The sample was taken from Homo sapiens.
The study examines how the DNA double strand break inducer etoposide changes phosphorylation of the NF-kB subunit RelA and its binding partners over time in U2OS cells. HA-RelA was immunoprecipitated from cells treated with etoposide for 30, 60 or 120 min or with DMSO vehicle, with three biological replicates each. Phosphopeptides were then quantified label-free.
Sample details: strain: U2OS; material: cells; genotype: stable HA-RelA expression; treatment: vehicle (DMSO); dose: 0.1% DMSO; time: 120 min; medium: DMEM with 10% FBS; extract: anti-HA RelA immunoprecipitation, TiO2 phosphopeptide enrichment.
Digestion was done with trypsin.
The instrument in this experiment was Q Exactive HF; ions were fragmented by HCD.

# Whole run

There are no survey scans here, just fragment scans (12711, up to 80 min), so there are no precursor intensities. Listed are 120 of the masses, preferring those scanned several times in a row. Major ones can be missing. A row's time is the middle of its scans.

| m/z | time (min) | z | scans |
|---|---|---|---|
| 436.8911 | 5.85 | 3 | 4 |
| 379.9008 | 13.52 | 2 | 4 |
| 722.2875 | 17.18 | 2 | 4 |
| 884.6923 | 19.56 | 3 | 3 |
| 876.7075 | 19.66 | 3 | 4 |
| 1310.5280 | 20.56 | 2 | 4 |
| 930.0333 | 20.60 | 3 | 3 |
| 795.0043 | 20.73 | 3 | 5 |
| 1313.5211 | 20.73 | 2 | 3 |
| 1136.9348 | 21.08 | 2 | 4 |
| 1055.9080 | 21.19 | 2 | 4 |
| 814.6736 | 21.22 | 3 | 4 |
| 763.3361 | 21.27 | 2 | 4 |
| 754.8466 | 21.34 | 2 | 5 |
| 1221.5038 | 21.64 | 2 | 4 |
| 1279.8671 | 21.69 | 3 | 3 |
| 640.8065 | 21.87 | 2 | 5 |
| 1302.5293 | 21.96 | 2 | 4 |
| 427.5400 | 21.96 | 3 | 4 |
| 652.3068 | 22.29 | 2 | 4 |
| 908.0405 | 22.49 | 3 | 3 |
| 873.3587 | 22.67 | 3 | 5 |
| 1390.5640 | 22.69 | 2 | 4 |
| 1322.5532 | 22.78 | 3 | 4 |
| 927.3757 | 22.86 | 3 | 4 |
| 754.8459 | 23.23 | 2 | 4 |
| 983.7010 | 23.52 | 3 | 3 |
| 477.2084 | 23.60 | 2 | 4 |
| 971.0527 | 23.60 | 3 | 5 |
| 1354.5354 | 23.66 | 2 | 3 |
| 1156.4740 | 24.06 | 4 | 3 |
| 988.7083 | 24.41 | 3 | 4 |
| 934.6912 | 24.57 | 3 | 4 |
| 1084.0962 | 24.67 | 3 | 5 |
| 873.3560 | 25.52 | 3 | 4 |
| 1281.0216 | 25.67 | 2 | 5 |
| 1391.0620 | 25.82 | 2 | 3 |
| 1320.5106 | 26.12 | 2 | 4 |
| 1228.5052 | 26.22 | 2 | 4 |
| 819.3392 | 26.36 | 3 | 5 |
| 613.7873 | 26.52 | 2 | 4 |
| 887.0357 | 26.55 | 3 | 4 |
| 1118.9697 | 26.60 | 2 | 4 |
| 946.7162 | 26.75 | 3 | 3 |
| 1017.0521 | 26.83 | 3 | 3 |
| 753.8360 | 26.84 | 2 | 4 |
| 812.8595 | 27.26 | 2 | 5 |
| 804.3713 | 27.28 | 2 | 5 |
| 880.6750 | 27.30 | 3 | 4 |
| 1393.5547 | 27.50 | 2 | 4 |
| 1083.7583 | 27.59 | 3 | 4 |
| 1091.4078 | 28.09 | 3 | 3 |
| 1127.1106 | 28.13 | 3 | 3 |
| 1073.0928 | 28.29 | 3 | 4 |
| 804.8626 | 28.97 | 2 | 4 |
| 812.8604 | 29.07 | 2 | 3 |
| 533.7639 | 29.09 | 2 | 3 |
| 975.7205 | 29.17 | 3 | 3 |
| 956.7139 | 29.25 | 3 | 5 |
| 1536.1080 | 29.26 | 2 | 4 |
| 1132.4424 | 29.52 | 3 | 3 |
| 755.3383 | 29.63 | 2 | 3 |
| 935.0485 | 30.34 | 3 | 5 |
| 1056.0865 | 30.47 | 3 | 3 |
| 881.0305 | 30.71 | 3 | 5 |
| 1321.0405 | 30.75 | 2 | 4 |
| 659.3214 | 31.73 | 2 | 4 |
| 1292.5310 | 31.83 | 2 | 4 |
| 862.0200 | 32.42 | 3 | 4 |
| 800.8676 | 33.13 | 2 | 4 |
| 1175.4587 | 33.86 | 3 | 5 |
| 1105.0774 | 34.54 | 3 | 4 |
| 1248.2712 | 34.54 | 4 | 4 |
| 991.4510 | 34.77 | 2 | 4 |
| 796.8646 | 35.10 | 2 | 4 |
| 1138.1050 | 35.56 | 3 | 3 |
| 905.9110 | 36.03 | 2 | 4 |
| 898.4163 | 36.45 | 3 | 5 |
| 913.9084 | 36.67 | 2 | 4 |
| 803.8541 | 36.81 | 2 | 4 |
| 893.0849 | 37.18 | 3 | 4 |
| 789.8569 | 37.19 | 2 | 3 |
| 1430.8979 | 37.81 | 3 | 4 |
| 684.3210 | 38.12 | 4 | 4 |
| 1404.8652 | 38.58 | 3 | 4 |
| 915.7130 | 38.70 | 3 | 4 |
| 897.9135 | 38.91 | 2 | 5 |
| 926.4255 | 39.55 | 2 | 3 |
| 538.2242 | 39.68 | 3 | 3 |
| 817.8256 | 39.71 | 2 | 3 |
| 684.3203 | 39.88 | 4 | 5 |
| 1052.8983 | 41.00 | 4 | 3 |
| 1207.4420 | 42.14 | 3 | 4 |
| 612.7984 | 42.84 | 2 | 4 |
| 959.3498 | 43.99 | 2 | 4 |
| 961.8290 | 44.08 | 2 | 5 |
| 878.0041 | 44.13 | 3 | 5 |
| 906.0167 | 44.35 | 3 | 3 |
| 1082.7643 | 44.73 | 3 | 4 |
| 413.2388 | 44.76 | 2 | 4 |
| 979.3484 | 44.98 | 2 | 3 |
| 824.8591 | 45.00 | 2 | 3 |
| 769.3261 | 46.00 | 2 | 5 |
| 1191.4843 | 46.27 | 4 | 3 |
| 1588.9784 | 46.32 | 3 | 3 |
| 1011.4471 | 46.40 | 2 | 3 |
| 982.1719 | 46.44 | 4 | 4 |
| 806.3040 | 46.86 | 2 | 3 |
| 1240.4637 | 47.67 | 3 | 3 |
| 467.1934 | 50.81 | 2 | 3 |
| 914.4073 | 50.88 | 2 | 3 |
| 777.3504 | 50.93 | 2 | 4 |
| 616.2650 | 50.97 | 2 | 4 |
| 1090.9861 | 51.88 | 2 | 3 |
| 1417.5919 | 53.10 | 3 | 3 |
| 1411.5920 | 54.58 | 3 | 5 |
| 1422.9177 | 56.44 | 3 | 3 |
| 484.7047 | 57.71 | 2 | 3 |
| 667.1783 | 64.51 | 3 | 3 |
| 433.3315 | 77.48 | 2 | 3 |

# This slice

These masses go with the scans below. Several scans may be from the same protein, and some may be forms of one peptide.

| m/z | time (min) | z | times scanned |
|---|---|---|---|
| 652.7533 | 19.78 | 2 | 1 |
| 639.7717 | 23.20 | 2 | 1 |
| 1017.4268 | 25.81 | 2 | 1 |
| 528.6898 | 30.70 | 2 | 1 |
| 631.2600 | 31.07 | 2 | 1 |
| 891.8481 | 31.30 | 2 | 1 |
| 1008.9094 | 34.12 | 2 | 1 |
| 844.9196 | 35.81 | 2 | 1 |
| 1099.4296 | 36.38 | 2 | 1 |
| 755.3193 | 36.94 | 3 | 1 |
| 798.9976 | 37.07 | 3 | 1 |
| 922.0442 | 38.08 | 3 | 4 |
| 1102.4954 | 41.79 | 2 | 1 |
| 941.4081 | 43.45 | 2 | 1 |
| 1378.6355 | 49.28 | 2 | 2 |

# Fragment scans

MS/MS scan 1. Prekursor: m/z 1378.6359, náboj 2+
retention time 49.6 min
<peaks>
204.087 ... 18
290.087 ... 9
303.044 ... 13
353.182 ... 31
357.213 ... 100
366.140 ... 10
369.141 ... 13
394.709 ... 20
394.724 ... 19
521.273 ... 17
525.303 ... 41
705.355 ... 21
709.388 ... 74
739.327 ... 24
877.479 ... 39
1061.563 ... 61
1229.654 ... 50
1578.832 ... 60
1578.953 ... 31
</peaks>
Rank 1: STSPSDSLPC[Carbamidomethyl]SLAGS[Phospho]PAPSPAPSPAPAGL (25%); alternatively STSPSDS[Phospho]LPC[Carbamidomethyl]SLAGSPAPSPAPSPAPAGL (15%); alternatively STSPSDSLPC[Carbamidomethyl]S[Phospho]LAGSPAPSPAPSPAPAGL (10%); alternatively STS[Phospho]PSDSLPC[Carbamidomethyl]SLAGSPAPSPAPSPAPAGL (5%)
From: Krueppel-like factor 16 (KLF16, Q9BXK1), if the peptide is right
Marked peaks, assuming the first: y(4) 357.213 | y(6) 525.303 | y(8) 709.388 | y(10) 877.479 | y(12) 1061.563 | y(14) 1229.654 | internal PAPS 353.182 | internal PAPSPA 521.273

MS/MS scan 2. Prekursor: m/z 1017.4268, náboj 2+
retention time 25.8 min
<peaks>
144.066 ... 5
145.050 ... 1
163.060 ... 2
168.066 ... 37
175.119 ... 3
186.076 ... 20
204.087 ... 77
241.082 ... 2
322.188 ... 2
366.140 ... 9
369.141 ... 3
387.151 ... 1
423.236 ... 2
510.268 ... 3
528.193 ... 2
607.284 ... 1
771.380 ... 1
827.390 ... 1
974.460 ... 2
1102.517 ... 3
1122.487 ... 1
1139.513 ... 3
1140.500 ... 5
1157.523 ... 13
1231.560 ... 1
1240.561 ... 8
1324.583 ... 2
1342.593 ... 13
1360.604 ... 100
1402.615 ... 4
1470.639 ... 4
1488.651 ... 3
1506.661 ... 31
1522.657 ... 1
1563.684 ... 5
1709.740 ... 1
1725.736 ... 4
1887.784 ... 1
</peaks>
Rank 1: EEQFN[Glycan:HexNAc2Hex2Fuc1]STFR (90%)
Marked peaks: y(1) 175.119 | y(2) 322.188 | y(3) 423.236 | y(4) 510.268 | y(6) 771.380 | b(3) 387.151 | y(5)-NH3 607.284 | b(2)-H2O 241.082 | b(3)-H2O 369.141 | ox HexNAc fragment 144.066 | ox HexNAc-2H2O 168.066 | ox HexNAc-H2O 186.076 | ox HexNAc 204.087 | ox HexHexNAc 366.140 | ox Hex2HexNAc 528.193 | Y0 1157.523 | Y1 1360.604 | Y1+Fuc 1506.661 | Y2 1563.684 | Y2+Fuc 1709.740 | Y3 1725.736 | Y4 1887.784

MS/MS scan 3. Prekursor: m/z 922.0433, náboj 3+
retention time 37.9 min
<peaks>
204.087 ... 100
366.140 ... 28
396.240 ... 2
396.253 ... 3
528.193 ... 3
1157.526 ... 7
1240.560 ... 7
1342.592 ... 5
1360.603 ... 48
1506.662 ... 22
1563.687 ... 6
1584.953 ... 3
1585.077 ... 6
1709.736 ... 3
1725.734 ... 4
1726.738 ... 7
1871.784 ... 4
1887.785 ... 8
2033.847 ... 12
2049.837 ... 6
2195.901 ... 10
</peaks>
Rank 1: unknown

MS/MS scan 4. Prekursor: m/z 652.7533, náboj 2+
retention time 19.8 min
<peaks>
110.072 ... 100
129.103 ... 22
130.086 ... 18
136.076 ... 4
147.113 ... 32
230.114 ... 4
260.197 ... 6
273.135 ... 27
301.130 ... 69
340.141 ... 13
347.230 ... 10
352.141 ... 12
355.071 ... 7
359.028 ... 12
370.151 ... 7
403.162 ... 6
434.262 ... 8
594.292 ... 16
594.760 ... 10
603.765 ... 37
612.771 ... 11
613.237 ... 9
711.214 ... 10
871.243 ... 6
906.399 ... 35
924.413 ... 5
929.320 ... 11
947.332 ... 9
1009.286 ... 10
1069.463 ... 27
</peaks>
Rank 1: HYS[Phospho]QDC[Carbamidomethyl]SSIK (99%)
From: Rho GTPase-activating protein 23 (ARHGAP23, Q9P227)
Marked peaks: y(1) 147.113 | y(2) 260.197 | y(3) 347.230 | y(4) 434.262 | y(5) 594.292 | b(2) 301.130 | b(5) 711.214 | b(6) 871.243 | y(1)-H2O 129.103 | y(1)-NH3 130.086 | y(8)-H3PO4 906.399 | y(9)-H3PO4 1069.463 | b(3)-H3PO4 370.151 | b(5)-H3PO4 613.237 | b(8)-H3PO4 947.332 | a(2) 273.135 | p-H3PO4 2+ 603.765 | Imm-H 110.072 | Imm-Y 136.076

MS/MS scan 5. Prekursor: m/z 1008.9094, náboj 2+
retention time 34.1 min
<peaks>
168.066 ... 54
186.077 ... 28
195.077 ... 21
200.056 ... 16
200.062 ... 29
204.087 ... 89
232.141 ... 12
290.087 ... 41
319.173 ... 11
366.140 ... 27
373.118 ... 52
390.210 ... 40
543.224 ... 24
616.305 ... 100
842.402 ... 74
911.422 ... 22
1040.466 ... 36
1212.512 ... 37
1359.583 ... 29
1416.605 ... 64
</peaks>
Rank 1: QM[Oxidation]NLGFGDES[Phospho]PEPEASGR (99%)
From: Rho GTPase-activating protein 23 (ARHGAP23, Q9P227)
Marked peaks: y(2) 232.141 | y(3) 319.173 | y(4) 390.210 | y(6) 616.305 | y(8) 842.402 | y(9)-H3PO4 911.422 | y(10)-H3PO4 1040.466 | y(12)-H3PO4 1212.512 | y(13)-H3PO4 1359.583 | y(14)-H3PO4 1416.605 | b(3)-NH3 373.118 | b(5)-NH3 543.224

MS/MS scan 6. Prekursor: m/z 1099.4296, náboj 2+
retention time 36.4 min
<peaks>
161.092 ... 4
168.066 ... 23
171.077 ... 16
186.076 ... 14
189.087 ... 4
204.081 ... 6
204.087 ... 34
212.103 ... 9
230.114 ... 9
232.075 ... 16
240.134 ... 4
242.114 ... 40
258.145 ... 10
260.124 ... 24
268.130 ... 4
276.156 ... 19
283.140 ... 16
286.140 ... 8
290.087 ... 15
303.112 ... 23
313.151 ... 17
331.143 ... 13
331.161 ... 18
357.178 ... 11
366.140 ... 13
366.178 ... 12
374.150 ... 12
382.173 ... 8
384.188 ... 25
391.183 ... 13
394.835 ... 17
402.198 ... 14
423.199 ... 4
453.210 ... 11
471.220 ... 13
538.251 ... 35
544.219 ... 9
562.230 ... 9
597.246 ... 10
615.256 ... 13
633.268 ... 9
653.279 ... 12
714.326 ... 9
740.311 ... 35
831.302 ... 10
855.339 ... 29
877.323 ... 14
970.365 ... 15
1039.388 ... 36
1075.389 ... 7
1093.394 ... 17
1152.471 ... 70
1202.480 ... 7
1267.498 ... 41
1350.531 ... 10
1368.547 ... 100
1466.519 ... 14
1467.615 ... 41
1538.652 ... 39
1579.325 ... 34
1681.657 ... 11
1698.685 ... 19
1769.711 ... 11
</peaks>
Rank 1: TSAAAC[Carbamidomethyl]AVTDLS[Phospho]DDSDFDEK (99%)
From: Something about silencing protein 10 (UTP3, Q9NQZ2)
Marked peaks: y(2) 276.156 | y(3) 391.183 | y(4) 538.251 | y(5) 653.279 | y(6) 740.311 | y(7) 855.339 | y(8) 970.365 | y(12) 1466.519 | b(2) 189.087 | b(3) 260.124 | b(4) 331.161 | b(5) 402.198 | b(6) 562.230 | b(7) 633.268 | y(2)-H2O 258.145 | y(9)-H3PO4 1039.388 | y(10)-H3PO4 1152.471 | y(11)-H3PO4 1267.498 | y(12)-H3PO4 1368.547 | y(13)-H3PO4 1467.615 | y(14)-H3PO4 1538.652 | y(15)-H3PO4 1698.685 | y(16)-H3PO4 1769.711 | b(2)-H2O 171.077 | b(3)-H2O 242.114 | b(4)-H2O 313.151 | b(5)-H2O 384.188 | b(6)-H2O 544.219 | b(7)-H2O 615.256 | b(8)-H2O 714.326 | a(2) 161.092 | internal AC[Carbamidomethyl]-CO 204.081 | internal SAA-H2O 212.103 | internal SAA 230.114 | internal AC[Carbamidomethyl] 232.075 | internal AAC[Carbamidomethyl] 303.112 | internal C[Carbamidomethyl]AV 331.143 | internal AAAC[Carbamidomethyl] 374.150

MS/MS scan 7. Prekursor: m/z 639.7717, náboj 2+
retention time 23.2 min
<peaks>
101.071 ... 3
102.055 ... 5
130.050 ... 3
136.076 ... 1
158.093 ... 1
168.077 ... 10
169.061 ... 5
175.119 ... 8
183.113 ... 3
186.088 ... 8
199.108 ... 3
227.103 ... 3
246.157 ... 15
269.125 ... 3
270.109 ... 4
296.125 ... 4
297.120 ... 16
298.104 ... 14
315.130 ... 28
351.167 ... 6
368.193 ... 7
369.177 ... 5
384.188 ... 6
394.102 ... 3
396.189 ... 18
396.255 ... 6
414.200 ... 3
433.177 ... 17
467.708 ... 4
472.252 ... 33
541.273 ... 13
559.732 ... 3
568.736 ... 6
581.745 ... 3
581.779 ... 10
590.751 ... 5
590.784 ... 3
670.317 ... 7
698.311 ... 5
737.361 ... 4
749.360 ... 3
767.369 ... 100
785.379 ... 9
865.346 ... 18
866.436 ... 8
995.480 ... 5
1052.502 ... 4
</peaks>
Rank 1: QGEVPES[Phospho]PEAR (99%)
From: Nuclear body protein SP140-like protein (SP140L, Q9H930)
Marked peaks: y(1) 175.119 | y(2) 246.157 | y(4) 472.252 | y(7) 865.346 | y(7) 2+ 433.177 | b(2) 186.088 | b(3) 315.130 | b(4) 414.200 | y(5)-H3PO4 541.273 | y(6)-H3PO4 670.317 | y(7)-H3PO4 767.369 | y(7)-H3PO4 2+ 384.188 | y(8)-H3PO4 866.436 | y(9)-H3PO4 995.480 | y(10)-H3PO4 1052.502 | b(2)-H2O 168.077 | b(2)-NH3 169.061 | b(3)-H2O 297.120 | b(3)-NH3 298.104 | b(4)-H2O 396.189 | a(1) 101.071 | a(2) 158.093 | p-H3PO4 2+ 590.784 | internal PE-CO 199.108 | internal PE 227.103 | internal PES[Phospho] 394.102 | Imm-E 102.055

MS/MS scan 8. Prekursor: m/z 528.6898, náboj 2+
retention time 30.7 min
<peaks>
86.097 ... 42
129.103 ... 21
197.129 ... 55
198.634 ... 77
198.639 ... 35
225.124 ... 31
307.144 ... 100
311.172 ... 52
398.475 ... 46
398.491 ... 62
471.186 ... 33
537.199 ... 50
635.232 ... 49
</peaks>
Rank 1: [Gln->pyro-Glu]-QLS[Phospho]QDDC[Carbamidomethyl]K (90%)
From: Microtubule-associated serine/threonine-protein kinase 2 (MAST2, Q6P0Q8)
Marked peaks: y(2) 307.144 | y(4) 537.199 | b(2) 225.124 | y(1)-H2O 129.103 | a(2) 197.129 | Imm-L/I 86.097

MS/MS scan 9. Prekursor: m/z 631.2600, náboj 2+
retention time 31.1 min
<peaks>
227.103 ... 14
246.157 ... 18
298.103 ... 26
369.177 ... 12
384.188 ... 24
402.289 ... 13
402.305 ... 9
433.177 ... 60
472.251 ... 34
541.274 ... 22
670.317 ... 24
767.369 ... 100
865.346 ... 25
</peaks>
Relative to scan 7, this peptide measures about 17.02 Da lighter. Recurring here: scan 7's y(2), y(4), y(7) and y(7) 2+. Shifted by that mass: scan 7's b(3) to 298.103.
Rank 1: [Gln->pyro-Glu]-QGEVPES[Phospho]PEAR (99%)
From: Nuclear body protein SP140-like protein (SP140L, Q9H930)
Marked peaks: y(2) 246.157 | y(4) 472.251 | y(7) 865.346 | y(7) 2+ 433.177 | b(3) 298.103 | y(5)-H3PO4 541.274 | y(6)-H3PO4 670.317 | y(7)-H3PO4 767.369 | y(7)-H3PO4 2+ 384.188 | internal PE 227.103

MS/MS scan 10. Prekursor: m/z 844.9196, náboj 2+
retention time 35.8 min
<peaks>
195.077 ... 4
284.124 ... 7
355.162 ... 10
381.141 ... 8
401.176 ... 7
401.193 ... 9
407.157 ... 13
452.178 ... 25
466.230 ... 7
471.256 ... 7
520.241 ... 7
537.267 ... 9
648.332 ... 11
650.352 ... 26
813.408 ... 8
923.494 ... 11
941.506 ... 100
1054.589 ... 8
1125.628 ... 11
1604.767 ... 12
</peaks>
Rank 1: LS[Phospho]PGEALPPVSQAGTGK (90%)
From: Tensin-2 (TNS2, Q63HR2)
Marked peaks: y(7) 648.332 | y(10) 941.506 | y(10) 2+ 471.256 | y(11) 1054.589 | y(12) 1125.628 | y(10)-H2O 923.494 | b(5)-H3PO4 466.230 | b(6)-H3PO4 537.267 | b(7)-H3PO4 650.352 | internal PGE 284.124 | internal PGEA 355.162

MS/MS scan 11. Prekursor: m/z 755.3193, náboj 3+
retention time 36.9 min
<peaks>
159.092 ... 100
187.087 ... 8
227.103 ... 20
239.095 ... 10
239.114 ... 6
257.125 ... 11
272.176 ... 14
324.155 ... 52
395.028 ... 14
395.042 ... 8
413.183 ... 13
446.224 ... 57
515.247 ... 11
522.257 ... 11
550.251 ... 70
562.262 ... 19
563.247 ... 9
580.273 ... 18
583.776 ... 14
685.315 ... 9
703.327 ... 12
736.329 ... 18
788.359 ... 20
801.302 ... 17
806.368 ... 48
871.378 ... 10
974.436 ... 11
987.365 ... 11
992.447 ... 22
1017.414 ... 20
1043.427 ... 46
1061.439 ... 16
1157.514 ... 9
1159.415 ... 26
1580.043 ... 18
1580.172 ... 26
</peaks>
Rank 1: QQPPEPEWIGDGESTS[Phospho]PSDK (85%)
From: ATP-binding cassette sub-family F member 1 (ABCF1, Q8NE71)
Marked peaks: y(4) 446.224 | y(7) 801.302 | y(9) 987.365 | y(11) 1159.415 | b(2) 257.125 | b(5) 580.273 | b(7) 806.368 | b(8) 992.447 | y(5)-H3PO4 515.247 | y(7)-H3PO4 703.327 | y(11)-H3PO4 1061.439 | b(2)-H2O 239.114 | b(5)-H2O 562.262 | b(5)-NH3 563.247 | b(7)-H2O 788.359 | b(8)-H2O 974.436 | internal PE 227.103 | internal PPE 324.155 | internal PEW 413.183 | internal PPEPE 550.251 | internal PPEPEW 736.329 | Imm-W 159.092

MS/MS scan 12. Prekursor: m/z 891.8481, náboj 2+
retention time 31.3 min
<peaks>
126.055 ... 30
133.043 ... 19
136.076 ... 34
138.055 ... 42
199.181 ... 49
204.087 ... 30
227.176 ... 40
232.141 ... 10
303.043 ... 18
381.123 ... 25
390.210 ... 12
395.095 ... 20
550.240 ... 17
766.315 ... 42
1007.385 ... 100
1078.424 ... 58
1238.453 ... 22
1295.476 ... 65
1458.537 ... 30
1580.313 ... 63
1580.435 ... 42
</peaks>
Rank 1: LLYGC[Carbamidomethyl]AGS[Phospho]DSEC[Carbamidomethyl]SAGR (98%)
From: Dapper homolog 3 (DACT3, Q96B18)
Marked peaks: y(2) 232.141 | y(4) 390.210 | y(5) 550.240 | y(7) 766.315 | b(2) 227.176 | y(10)-H3PO4 1007.385 | y(11)-H3PO4 1078.424 | y(12)-H3PO4 1238.453 | y(13)-H3PO4 1295.476 | y(14)-H3PO4 1458.537 | a(2) 199.181 | internal YGC[Carbamidomethyl] 381.123 | Imm-C(cam) 133.043 | Imm-Y 136.076

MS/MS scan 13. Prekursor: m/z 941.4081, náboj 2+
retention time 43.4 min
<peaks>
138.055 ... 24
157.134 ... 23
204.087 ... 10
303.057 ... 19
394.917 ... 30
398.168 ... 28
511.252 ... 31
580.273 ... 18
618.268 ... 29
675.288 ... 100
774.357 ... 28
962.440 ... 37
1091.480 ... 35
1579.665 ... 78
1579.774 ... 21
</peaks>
Rank 1: [Gln->pyro-Glu]-QASQLS[Phospho]LESTVGPC[Carbamidomethyl]GER (99%)
From: Regulating synaptic membrane exocytosis protein 4 (RIMS4, Q9H426)
Marked peaks: y(5) 618.268 | y(6) 675.288 | y(7) 774.357 | y(9) 962.440 | y(10) 1091.480 | b(4) 398.168 | b(5) 511.252 | b(6)-H3PO4 580.273

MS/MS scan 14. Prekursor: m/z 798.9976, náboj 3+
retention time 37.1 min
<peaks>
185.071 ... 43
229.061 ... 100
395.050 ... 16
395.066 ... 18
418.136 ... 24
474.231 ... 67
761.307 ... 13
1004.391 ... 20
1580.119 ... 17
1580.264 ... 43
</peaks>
Rank 1: LT[Phospho]PLPEDNSMNVDQDGDPSDR (40%); alternatively LTPLPEDNS[Phospho]MNVDQDGDPSDR (20%)
From: DNA-dependent protein kinase catalytic subunit (PRKDC, P78527), if the peptide is right
Marked peaks, assuming the first: y(4) 474.231 | y(7) 761.307 | y(9) 1004.391

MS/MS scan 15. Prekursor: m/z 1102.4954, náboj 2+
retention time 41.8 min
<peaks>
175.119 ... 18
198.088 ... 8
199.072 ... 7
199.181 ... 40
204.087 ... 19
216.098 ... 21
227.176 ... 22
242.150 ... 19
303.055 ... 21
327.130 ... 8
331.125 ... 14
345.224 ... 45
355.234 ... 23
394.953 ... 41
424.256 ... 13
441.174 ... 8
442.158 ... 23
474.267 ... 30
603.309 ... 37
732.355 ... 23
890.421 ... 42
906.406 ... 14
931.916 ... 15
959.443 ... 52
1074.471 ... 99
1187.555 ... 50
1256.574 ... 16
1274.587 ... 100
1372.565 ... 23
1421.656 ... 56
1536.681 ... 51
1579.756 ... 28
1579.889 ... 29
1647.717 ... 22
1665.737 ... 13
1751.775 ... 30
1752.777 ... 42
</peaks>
Rank 1: ILQSQDFSLDS[Phospho]SAEEEGLR (95%)
From: EEIG family member 2 (EEIG2, Q5T8I3)
Marked peaks: y(1) 175.119 | y(3) 345.224 | y(4) 474.267 | y(5) 603.309 | y(6) 732.355 | y(8) 890.421 | y(12) 1372.565 | b(2) 227.176 | b(3) 355.234 | y(9)-H3PO4 959.443 | y(10)-H3PO4 1074.471 | y(11)-H3PO4 1187.555 | y(12)-H3PO4 1274.587 | y(13)-H3PO4 1421.656 | y(14)-H3PO4 1536.681 | y(16)-H3PO4 1751.775 | b(4)-H2O 424.256 | a(2) 199.181 | internal QS-H2O 198.088 | internal QS 216.098 | internal LQ 242.150 | internal SQD 331.125 | y(16)-H3PO4 13C 1752.777

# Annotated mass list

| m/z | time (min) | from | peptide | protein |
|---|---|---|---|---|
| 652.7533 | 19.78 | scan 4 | HYS[Phospho]QDC[Carbamidomethyl]SSIK | ARHGAP23 |
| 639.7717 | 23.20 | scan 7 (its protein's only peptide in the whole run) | QGEVPES[Phospho]PEAR | SP140L (rests on one peptide) |
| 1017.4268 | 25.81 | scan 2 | EEQFN[Glycan:HexNAc2Hex2Fuc1]STFR | - |
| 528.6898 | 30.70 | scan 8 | [Gln->pyro-Glu]-QLS[Phospho]QDDC[Carbamidomethyl]K | MAST2 |
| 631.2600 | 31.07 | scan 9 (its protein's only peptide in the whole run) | [Gln->pyro-Glu]-QGEVPES[Phospho]PEAR | SP140L (rests on one peptide) |
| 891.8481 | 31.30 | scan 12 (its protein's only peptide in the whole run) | LLYGC[Carbamidomethyl]AGS[Phospho]DSEC[Carbamidomethyl]SAGR | DACT3 (rests on one peptide) |
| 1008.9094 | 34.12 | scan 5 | QM[Oxidation]NLGFGDES[Phospho]PEPEASGR | ARHGAP23 |
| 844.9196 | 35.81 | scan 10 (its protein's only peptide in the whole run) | LS[Phospho]PGEALPPVSQAGTGK | TNS2 (rests on one peptide) |
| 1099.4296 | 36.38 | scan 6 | TSAAAC[Carbamidomethyl]AVTDLS[Phospho]DDSDFDEK | UTP3 |
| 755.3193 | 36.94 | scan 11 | QQPPEPEWIGDGESTS[Phospho]PSDK | ABCF1 |
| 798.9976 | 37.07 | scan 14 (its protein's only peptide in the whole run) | LT[Phospho]PLPEDNSMNVDQDGDPSDR (only a guess) | PRKDC, if the peptide is right (rests on one peptide) |
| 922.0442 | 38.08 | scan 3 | unlabelled | - |
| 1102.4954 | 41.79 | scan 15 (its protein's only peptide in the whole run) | ILQSQDFSLDS[Phospho]SAEEEGLR | EEIG2 (rests on one peptide) |
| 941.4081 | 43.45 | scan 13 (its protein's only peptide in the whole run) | [Gln->pyro-Glu]-QASQLS[Phospho]LESTVGPC[Carbamidomethyl]GER | RIMS4 (rests on one peptide) |
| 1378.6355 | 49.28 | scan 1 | STSPSDSLPC[Carbamidomethyl]SLAGS[Phospho]PAPSPAPSPAPAGL (only a guess) | KLF16, if the peptide is right |

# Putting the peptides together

- Scans 4 and 5: 2 peptides of Rho GTPase-activating protein 23 (ARHGAP23, Q9P227). These scans cover residues 508-525 and 596-605 of its 1491 residues.